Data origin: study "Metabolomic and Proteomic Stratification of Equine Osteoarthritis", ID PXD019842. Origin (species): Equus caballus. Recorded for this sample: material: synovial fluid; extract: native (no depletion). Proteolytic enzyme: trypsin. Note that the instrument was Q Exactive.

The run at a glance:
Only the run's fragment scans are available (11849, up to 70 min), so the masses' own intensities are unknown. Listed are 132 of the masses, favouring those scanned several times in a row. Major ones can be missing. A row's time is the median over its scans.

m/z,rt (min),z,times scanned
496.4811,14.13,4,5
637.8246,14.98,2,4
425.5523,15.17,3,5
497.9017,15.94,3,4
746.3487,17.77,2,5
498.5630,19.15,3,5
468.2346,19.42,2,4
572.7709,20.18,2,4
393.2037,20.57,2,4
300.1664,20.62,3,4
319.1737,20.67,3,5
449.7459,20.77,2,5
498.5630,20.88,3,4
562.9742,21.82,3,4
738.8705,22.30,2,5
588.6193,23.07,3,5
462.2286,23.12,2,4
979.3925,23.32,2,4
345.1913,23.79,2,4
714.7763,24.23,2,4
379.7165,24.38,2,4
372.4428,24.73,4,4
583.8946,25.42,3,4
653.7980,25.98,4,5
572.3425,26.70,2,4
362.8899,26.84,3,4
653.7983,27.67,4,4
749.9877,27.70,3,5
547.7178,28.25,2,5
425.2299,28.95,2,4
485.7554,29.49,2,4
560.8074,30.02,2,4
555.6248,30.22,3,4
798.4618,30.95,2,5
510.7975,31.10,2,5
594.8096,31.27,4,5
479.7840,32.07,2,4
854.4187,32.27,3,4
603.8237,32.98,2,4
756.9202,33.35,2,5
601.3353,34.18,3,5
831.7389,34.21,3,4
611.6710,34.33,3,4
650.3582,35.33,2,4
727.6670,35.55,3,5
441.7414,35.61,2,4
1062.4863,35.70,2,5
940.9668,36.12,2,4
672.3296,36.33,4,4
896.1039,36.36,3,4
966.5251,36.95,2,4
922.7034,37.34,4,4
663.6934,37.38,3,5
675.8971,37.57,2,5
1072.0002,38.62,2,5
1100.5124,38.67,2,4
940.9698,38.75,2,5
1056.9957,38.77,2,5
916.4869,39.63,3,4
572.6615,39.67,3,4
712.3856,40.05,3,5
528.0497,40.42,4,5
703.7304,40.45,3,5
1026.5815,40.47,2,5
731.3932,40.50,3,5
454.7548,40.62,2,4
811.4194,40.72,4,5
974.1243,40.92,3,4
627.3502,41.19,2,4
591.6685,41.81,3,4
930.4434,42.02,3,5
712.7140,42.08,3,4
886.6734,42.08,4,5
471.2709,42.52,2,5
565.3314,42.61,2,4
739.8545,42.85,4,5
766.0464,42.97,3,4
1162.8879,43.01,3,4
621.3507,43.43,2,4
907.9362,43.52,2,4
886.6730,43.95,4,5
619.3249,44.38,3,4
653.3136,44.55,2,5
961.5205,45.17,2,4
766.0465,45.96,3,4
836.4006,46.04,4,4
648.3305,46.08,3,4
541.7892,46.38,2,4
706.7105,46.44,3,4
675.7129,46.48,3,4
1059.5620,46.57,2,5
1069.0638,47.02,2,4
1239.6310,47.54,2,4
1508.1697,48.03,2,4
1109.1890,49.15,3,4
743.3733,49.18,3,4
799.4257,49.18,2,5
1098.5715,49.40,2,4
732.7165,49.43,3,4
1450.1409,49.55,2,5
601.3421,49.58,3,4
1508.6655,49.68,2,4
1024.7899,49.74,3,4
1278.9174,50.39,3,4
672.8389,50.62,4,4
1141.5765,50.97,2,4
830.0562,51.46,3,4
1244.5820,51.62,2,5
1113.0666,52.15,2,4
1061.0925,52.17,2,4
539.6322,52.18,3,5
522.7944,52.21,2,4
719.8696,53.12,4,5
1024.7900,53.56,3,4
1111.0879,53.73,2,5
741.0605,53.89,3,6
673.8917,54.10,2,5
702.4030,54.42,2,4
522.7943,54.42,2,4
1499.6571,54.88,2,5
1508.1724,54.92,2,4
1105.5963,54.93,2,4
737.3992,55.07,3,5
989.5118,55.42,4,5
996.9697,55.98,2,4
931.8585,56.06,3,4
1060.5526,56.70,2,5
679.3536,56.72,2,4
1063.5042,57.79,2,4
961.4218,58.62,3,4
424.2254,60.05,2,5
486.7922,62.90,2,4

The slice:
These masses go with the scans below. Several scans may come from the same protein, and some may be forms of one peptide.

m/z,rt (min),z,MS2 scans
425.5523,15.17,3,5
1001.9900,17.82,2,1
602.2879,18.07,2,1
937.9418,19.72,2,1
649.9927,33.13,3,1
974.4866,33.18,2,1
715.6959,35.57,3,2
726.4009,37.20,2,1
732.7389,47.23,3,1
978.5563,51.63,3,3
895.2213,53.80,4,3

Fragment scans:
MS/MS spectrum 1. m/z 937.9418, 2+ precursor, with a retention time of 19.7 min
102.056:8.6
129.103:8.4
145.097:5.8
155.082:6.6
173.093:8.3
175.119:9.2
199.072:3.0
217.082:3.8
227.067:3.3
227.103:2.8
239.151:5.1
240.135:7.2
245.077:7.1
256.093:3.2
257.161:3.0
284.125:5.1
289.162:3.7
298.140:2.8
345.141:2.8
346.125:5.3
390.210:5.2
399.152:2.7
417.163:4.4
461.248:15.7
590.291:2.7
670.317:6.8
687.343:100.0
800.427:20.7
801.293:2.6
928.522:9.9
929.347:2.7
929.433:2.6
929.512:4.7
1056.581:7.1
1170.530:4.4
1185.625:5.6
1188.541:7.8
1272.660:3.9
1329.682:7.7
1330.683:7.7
Suggested sequence: ATEDEGSEQKIPEATNR
Confidence: firm
Peak annotations:
y1	175.119
y2	289.162
y3	390.210
y4	461.248
y5	590.291
y6	687.343
y7	800.427
y8	928.522
y9	1056.581
y10	1185.625
y11	1272.660
y12	1329.682
b2	173.093
b4	417.163
b11	1188.541
y6-NH3	670.317
b2-H2O	155.082
b3-H2O	284.125
b4-H2O	399.152
b8-H2O	801.293
b9-H2O	929.347
b11-H2O	1170.530
a2	145.097
parent-NH3²⁺	929.433
internal SE-H2O	199.072
internal SE	217.082
internal ED-H2O	227.067
internal PE	227.103
internal ED	245.077
internal QK	257.161
internal PEA	298.140
internal SEQ	345.141
internal TED	346.125
E immonium	102.056
y12+i	1330.683

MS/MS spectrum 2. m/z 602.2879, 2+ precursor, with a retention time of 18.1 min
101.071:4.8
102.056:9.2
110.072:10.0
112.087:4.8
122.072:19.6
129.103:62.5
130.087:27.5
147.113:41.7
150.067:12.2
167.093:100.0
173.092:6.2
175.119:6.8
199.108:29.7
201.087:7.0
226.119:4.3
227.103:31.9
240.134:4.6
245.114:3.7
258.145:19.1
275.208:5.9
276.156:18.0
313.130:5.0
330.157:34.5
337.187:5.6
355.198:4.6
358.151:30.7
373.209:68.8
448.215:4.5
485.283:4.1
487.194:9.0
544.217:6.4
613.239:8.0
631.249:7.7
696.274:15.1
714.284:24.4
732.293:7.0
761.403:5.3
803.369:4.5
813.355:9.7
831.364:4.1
Suggested sequence: (+57.02)-HYEGSTVPEK
Confidence: tentative
Close rivals: H(+57.02)YEGSTVPEK (speculative)
Peak annotations for the leading candidate:
y1	147.113
y2	276.156
y3	373.209
b2	358.151
b3	487.194
b4	544.217
b5	631.249
b6	732.293
b7	831.364
y1-H2O	129.103
y1-NH3	130.087
y2-H2O	258.145
y3-H2O	355.198
b5-H2O	613.239
b6-H2O	714.284
b7-H2O	813.355
a1	167.093
a2	330.157
a7	803.369
internal PE-CO	199.108
internal PE	227.103
E immonium	102.056
H immonium	110.072

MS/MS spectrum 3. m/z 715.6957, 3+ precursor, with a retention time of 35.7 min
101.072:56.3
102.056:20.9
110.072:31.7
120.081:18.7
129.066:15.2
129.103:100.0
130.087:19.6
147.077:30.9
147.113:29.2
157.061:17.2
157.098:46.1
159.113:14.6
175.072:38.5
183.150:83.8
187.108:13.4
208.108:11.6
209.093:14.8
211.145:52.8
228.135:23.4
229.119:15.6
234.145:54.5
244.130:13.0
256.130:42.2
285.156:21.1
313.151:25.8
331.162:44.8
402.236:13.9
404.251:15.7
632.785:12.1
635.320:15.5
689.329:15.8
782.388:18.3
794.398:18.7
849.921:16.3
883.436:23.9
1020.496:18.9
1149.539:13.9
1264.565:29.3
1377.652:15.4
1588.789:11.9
Suggested sequence: SSVGVQPILN(+0.98)EHTFC(+57.02)AGLSK
Confidence: firm
Peak annotations:
y1	147.113
y2	234.145
y4	404.251
y6	635.320
y7	782.388
y8	883.436
y9	1020.496
y10	1149.539
y11	1264.565
y11²⁺	632.785
y12	1377.652
y12²⁺	689.329
y14²⁺	794.398
b2	175.072
b4	331.162
y1-H2O	129.103
y1-NH3	130.087
y15-NH3²⁺	849.921
b2-H2O	157.061
b3-H2O	256.130
b4-H2O	313.151
a2	147.077
internal AG	129.066
internal VG	157.098
internal SV-CO	159.113
internal PI-CO	183.150
internal SV	187.108
internal PI	211.145
internal VQ	228.135
internal LN(+0.98)	229.119
internal SVG	244.130
internal GVQ	285.156
Q immonium	101.072
E immonium	102.056
H immonium	110.072
F immonium	120.081

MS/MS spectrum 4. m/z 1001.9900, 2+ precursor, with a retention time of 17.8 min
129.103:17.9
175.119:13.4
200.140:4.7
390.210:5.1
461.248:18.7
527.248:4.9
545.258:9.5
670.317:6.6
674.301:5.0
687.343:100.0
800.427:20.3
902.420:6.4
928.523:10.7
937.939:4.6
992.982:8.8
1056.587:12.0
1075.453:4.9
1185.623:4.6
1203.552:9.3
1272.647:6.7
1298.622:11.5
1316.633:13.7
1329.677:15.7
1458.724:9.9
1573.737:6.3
Against scan 1, this peptide measures about 128.10 Da heavier. The peaks in common include that scan's y4, y6, y7, y8, y9, y10, y11 and y12. Moved by the same mass: scan 1's b4 to 545.258 (b5 here), b11 to 1316.633 (b12 here).
Suggested sequence: KATEDEGSEQKIPEATNR
Confidence: firm
Peak annotations:
y1	175.119
y3	390.210
y4	461.248
y6	687.343
y7	800.427
y8	928.523
y9	1056.587
y10	1185.623
y11	1272.647
y12	1329.677
y13	1458.724
y14	1573.737
y16²⁺	902.420
y17²⁺	937.939
b2	200.140
b5	545.258
b6	674.301
b10	1075.453
b11	1203.552
b12	1316.633
y6-NH3	670.317
b5-H2O	527.248
b12-H2O	1298.622
parent-H2O²⁺	992.982

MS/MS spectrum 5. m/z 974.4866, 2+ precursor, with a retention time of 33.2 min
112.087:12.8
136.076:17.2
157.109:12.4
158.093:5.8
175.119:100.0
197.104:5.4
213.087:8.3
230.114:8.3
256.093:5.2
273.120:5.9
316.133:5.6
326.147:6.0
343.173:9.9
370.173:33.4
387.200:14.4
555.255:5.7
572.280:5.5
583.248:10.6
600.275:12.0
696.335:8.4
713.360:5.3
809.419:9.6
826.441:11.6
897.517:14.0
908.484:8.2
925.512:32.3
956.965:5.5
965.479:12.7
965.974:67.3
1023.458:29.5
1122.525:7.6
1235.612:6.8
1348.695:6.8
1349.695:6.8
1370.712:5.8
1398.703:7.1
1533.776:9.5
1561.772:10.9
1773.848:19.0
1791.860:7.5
Suggested sequence: RGEQELLVPMSSAYPDR
Confidence: firm
Peak annotations:
y1	175.119
y3	387.200
y9	1023.458
y10	1122.525
y11	1235.612
y12	1348.695
y16	1791.860
b3	343.173
b5	600.275
b6	713.360
b7	826.441
b8	925.512
b13	1398.703
b14	1561.772
b16	1773.848
y1-H2O	157.109
y1-NH3	158.093
y2-NH3	273.120
y3-NH3	370.173
b2-NH3	197.104
b3-NH3	326.147
b5-NH3	583.248
b6-NH3	696.335
b7-NH3	809.419
b8-NH3	908.484
a5	572.280
a8	897.517
a13	1370.712
a14	1533.776
parent-H2O²⁺	965.479
parent-NH3²⁺	965.974
internal PD	213.087
internal PMS	316.133
R-NH3 immonium	112.087
Y immonium	136.076
y12+i	1349.695

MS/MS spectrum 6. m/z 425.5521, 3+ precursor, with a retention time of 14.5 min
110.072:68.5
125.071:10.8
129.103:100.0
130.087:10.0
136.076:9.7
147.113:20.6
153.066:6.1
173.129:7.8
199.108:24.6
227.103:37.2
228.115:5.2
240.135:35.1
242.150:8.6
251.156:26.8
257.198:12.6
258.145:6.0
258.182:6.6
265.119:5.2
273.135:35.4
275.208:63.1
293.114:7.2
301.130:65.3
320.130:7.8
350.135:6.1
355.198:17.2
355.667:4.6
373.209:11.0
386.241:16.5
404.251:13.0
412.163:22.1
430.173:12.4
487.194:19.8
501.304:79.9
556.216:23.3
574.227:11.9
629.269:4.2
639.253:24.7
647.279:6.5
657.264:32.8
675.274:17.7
Suggested sequence: HYEGSTVPEKK
Confidence: firm
Peak annotations:
y1	147.113
y2	275.208
y3	404.251
y4	501.304
y4²⁺	251.156
b2	301.130
b3	430.173
b4	487.194
b5	574.227
b6	675.274
y1-H2O	129.103
y1-NH3	130.087
y2-H2O	257.198
y2-NH3	258.182
y3-H2O	386.241
y4-H2O²⁺	242.150
b3-H2O	412.163
b5-H2O	556.216
b6-H2O	657.264
a2	273.135
a6	647.279
internal PE-CO	199.108
internal PE	227.103
internal EK-H2O	240.135
internal EK	258.145
internal YE-CO	265.119
internal YE	293.114
internal YEG	350.135
internal PEK	355.198
H immonium	110.072
Y immonium	136.076

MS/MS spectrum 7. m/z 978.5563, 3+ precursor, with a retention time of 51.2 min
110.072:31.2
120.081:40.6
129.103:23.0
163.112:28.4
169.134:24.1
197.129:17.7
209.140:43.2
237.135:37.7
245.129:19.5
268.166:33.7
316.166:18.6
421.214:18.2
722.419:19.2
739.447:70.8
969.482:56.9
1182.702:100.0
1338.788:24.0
Suggested sequence: HVSLEGFAQPVAVFLGVPFAKPPLGSLR
Confidence: tentative
Peak annotations:
y7	739.447
y11	1182.702
y13	1338.788
b2	237.135
b8²⁺	421.214
b9	969.482
y7-NH3	722.419
a2	209.140
internal PV-CO	169.134
internal PV	197.129
internal PF	245.129
internal PVA	268.166
internal PFA	316.166
H immonium	110.072
F immonium	120.081

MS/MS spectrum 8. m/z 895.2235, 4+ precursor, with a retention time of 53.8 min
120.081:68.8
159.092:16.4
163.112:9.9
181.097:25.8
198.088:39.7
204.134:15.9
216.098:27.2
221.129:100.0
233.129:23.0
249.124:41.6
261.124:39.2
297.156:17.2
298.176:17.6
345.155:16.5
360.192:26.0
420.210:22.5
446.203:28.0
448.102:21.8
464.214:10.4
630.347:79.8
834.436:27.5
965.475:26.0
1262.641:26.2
Suggested sequence: TFNTVPYVVGLNKHEFGWILPTVMGFPLSEGK
Confidence: good
Peak annotations:
y2	204.134
y4	420.210
y6	630.347
y8	834.436
y9	965.475
y12	1262.641
b2	249.124
b4	464.214
b3-H2O	345.155
b4-H2O	446.203
a2	221.129
internal NT-H2O	198.088
internal NT	216.098
internal PY-CO	233.129
internal PY	261.124
internal TVP	298.176
internal VPY	360.192
F immonium	120.081
W immonium	159.092

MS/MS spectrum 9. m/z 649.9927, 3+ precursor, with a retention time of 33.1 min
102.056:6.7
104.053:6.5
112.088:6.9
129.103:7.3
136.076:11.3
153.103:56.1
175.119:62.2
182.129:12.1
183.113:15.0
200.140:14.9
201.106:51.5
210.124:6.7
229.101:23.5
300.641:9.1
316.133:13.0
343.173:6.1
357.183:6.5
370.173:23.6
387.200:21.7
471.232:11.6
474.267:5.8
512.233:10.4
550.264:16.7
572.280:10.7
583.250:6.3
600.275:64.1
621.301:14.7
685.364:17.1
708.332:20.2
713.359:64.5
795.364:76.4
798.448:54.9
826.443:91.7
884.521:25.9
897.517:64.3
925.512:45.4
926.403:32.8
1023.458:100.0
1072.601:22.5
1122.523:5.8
The same neutral mass as scan 5, at another charge and at about the same time. The peaks in common include that scan's b5, b6, b7, b8, y1, y3, y9 and y10.
Suggested sequence: RGEQELLVPMSSAYPDR
Confidence: firm
Peak annotations:
y1	175.119
y3	387.200
y4	550.264
y5	621.301
y6	708.332
y7	795.364
y8	926.403
y9	1023.458
y9²⁺	512.233
y10	1122.523
b3	343.173
b4	471.232
b5	600.275
b5²⁺	300.641
b6	713.359
b6²⁺	357.183
b7	826.443
b8	925.512
y3-NH3	370.173
b5-NH3	583.250
a5	572.280
a6	685.364
a7	798.448
a8	897.517
internal PM-CO	201.106
internal PM	229.101
internal PMS	316.133
E immonium	102.056
M immonium	104.053
R-NH3 immonium	112.088
Y immonium	136.076

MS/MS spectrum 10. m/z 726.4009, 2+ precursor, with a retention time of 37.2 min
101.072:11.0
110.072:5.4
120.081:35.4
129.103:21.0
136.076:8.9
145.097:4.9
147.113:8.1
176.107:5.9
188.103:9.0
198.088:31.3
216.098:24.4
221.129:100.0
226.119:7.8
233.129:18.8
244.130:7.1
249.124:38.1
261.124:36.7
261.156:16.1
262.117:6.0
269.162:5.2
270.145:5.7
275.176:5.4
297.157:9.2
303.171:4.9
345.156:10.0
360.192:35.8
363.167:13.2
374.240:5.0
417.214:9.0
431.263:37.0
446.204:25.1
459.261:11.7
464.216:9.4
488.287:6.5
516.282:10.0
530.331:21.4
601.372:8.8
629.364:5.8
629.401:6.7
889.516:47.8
Suggested sequence: TFNTVPYVVGLNK
Confidence: firm
Peak annotations:
y1	147.113
y2	261.156
y3	374.240
y4	431.263
y5	530.331
y6	629.401
y8	889.516
b2	249.124
b3	363.167
b4	464.216
y1-H2O	129.103
y2-NH3	244.130
b3-H2O	345.156
b4-H2O	446.204
a2	221.129
internal NT-CO	188.103
internal NT-H2O	198.088
internal NT	216.098
internal PY-CO	233.129
internal PY	261.124
internal FN	262.117
internal VPY	360.192
internal VPYV	459.261
internal PYVVG	516.282
internal PYVVGL	629.364
F immonium	120.081
Y immonium	136.076

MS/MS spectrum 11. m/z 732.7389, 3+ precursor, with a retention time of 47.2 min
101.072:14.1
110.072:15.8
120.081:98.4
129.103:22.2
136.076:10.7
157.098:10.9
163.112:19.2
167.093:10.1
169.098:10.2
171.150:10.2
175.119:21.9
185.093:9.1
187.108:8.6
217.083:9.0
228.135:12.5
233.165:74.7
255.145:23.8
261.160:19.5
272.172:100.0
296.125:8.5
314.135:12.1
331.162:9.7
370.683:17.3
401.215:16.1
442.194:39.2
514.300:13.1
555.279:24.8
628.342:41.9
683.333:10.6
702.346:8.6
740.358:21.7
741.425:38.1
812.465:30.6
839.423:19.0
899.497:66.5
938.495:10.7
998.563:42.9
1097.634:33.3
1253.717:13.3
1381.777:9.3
Suggested sequence: FLPSEQIQGVVVSAINLEPR
Confidence: firm
Peak annotations:
y1	175.119
y2	272.172
y3	401.215
y4	514.300
y5	628.342
y6	741.425
y7	812.465
y8	899.497
y9	998.563
y10	1097.634
y12	1253.717
y13	1381.777
b2	261.160
b6	702.346
y2-NH3	255.145
a2	233.165
internal GV-CO	129.103
internal GV	157.098
internal VS-H2O	169.098
internal PS	185.093
internal VS	187.108
internal SE	217.083
internal IN	228.135
internal PSE-H2O	296.125
internal PSE	314.135
internal PSEQ	442.194
internal PSEQI	555.279
internal PSEQIQ	683.333
Q immonium	101.072
F immonium	120.081

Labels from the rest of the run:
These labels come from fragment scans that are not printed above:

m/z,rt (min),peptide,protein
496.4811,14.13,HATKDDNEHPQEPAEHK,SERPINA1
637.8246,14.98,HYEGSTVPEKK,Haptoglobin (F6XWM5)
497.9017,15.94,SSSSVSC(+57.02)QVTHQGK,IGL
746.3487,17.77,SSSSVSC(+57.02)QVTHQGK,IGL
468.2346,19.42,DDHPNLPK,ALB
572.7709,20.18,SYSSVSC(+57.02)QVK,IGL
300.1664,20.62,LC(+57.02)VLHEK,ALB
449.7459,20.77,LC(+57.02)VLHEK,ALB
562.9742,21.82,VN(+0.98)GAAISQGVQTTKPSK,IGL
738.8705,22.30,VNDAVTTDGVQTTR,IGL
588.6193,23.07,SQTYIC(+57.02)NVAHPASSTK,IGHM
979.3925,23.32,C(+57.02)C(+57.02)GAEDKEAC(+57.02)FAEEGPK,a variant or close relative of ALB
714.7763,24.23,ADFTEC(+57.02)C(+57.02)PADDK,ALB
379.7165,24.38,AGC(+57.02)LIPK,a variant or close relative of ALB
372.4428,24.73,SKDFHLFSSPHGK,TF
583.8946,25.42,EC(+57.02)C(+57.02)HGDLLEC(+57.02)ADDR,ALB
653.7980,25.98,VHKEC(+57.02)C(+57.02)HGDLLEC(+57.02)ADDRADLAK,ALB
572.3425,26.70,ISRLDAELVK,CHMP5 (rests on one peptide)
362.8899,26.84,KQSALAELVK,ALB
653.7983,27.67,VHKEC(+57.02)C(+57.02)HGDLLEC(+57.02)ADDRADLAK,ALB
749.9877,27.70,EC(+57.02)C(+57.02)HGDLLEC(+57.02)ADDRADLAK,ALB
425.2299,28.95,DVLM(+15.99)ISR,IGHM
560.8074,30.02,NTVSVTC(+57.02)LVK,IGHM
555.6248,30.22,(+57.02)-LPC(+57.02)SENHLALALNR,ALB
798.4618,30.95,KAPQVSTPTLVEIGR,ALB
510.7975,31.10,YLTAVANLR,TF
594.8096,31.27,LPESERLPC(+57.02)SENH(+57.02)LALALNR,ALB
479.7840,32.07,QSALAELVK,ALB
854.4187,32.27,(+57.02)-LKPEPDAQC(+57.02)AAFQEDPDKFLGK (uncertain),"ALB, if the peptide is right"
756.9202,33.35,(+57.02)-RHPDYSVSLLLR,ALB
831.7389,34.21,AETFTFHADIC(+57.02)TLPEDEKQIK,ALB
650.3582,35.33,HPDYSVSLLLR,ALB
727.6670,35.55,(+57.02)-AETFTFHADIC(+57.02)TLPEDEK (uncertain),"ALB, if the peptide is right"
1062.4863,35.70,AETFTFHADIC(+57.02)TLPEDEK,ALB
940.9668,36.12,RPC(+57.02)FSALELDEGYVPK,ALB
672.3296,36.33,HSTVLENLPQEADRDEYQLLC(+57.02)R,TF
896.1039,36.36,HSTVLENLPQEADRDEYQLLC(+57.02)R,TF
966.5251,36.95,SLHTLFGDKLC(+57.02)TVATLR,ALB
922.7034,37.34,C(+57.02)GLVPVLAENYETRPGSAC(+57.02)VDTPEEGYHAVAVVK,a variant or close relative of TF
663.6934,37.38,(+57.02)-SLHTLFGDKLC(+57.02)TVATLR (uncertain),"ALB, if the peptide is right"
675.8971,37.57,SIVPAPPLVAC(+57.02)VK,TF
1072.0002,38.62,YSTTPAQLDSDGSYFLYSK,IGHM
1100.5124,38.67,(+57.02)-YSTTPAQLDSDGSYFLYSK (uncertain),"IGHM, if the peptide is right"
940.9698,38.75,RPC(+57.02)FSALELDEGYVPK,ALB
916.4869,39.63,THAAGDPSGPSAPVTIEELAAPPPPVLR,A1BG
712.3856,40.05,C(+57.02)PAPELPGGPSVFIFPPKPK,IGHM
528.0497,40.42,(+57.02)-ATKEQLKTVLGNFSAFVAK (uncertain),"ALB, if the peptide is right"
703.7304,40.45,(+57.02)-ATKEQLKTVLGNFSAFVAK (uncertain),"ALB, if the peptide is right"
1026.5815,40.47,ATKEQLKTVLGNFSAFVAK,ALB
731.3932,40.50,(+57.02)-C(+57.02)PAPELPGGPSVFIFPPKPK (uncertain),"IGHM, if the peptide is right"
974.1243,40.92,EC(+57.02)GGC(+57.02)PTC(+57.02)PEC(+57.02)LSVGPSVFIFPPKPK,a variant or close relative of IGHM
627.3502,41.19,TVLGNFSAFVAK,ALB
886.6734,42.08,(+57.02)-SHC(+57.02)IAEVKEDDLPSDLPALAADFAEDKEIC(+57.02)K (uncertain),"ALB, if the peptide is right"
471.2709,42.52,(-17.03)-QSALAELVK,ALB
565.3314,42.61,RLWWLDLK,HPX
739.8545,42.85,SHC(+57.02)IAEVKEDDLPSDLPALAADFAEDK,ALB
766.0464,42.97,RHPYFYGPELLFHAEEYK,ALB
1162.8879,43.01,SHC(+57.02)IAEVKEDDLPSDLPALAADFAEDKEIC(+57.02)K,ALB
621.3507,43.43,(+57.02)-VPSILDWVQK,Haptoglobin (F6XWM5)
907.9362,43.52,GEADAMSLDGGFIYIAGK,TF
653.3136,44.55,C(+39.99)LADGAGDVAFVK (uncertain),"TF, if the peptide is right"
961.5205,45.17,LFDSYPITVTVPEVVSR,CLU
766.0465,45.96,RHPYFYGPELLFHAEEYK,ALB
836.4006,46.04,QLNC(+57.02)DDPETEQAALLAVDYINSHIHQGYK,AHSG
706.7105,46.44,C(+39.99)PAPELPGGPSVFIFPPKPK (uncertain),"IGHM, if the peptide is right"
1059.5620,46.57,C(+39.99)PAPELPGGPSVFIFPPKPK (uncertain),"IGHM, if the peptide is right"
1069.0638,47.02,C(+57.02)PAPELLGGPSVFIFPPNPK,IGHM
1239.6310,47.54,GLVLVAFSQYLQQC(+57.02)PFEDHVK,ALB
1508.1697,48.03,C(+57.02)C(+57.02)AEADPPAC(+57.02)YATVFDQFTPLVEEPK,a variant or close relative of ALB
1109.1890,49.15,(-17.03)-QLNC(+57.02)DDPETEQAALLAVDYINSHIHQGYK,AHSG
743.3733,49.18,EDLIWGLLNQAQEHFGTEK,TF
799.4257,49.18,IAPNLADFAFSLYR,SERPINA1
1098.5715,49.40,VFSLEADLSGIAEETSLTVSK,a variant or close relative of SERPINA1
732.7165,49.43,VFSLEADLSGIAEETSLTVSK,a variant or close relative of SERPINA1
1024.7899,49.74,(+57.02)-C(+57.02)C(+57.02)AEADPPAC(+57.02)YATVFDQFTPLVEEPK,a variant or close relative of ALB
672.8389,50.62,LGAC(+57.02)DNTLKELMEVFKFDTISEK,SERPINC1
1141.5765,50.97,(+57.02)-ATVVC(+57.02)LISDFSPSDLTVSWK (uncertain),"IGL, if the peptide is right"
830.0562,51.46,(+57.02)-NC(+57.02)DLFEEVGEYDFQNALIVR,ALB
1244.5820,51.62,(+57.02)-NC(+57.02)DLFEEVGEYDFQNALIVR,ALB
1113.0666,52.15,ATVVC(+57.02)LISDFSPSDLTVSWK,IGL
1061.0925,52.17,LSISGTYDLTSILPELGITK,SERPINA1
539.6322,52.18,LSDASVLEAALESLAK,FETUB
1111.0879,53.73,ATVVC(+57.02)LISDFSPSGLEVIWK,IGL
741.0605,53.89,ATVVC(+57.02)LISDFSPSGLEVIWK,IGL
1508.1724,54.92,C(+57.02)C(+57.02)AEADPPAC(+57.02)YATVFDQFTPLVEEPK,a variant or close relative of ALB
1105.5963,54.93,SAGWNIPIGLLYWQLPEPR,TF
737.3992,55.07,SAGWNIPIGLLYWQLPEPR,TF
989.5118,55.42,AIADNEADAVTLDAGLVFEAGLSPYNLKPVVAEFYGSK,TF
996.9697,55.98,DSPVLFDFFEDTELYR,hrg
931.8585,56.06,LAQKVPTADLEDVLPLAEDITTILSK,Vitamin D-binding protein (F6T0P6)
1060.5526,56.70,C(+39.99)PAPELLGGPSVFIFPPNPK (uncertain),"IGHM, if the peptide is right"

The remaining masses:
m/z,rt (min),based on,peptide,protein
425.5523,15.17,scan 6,HYEGSTVPEKK,Haptoglobin (F6XWM5)
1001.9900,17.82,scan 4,KATEDEGSEQKIPEATNR,SERPINC1
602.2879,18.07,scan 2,(+57.02)-HYEGSTVPEK (uncertain),"Haptoglobin (F6XWM5), if the peptide is right"
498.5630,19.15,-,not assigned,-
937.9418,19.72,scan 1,ATEDEGSEQKIPEATNR,SERPINC1
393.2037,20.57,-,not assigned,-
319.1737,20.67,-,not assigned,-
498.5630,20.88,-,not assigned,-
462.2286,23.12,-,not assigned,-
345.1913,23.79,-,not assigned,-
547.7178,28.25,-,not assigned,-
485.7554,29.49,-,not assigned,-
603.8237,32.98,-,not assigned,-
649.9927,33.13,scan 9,RGEQELLVPMSSAYPDR,A1BG
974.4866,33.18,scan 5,RGEQELLVPMSSAYPDR,A1BG
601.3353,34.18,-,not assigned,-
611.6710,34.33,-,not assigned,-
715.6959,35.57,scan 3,SSVGVQPILN(+0.98)EHTFC(+57.02)AGLSK,Haptoglobin (F6XWM5)
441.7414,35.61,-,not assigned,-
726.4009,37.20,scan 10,TFNTVPYVVGLNK,Carboxylic ester hydrolase (A0A9L0SFT5)
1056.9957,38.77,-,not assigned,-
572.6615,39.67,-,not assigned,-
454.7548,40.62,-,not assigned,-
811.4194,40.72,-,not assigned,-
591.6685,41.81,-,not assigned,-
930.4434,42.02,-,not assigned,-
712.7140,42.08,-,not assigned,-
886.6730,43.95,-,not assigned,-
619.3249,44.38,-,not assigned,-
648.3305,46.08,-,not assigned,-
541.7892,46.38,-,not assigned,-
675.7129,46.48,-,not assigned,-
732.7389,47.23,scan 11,FLPSEQIQGVVVSAINLEPR,CILP
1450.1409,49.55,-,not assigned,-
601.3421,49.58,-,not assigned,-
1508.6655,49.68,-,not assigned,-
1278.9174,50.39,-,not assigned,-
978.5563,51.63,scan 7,HVSLEGFAQPVAVFLGVPFAKPPLGSLR (uncertain),"a variant or close relative of Carboxylic ester hydrolase (A0A9L0SFT5), if the peptide is right"
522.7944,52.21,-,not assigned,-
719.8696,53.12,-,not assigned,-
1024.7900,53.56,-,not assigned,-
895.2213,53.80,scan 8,TFNTVPYVVGLNKHEFGWILPTVMGFPLSEGK,Carboxylic ester hydrolase (A0A9L0SFT5)
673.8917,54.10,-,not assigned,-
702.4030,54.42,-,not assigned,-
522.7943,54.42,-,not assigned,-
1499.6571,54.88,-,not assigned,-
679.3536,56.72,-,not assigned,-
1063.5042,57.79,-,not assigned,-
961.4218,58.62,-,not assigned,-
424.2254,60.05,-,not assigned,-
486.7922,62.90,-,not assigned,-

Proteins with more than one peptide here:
- Scans 1 and 4: 2 peptides of Antithrombin-III (SERPINC1, A0A9L0S3J2). These scans cover residues 123-140 of its 524 residues.
- Scans 3 and 6: 2 peptides of Haptoglobin (LOC100067869, F6XWM5). These scans cover residues 272-282 and 286-305 of its 366 residues. Scan 2 may belong here too.
- Scans 8 and 10: 2 peptides of Carboxylic ester hydrolase (LOC100050685, A0A9L0SFT5). These scans cover residues 327-358 of its 550 residues. Scan 7 may belong here too.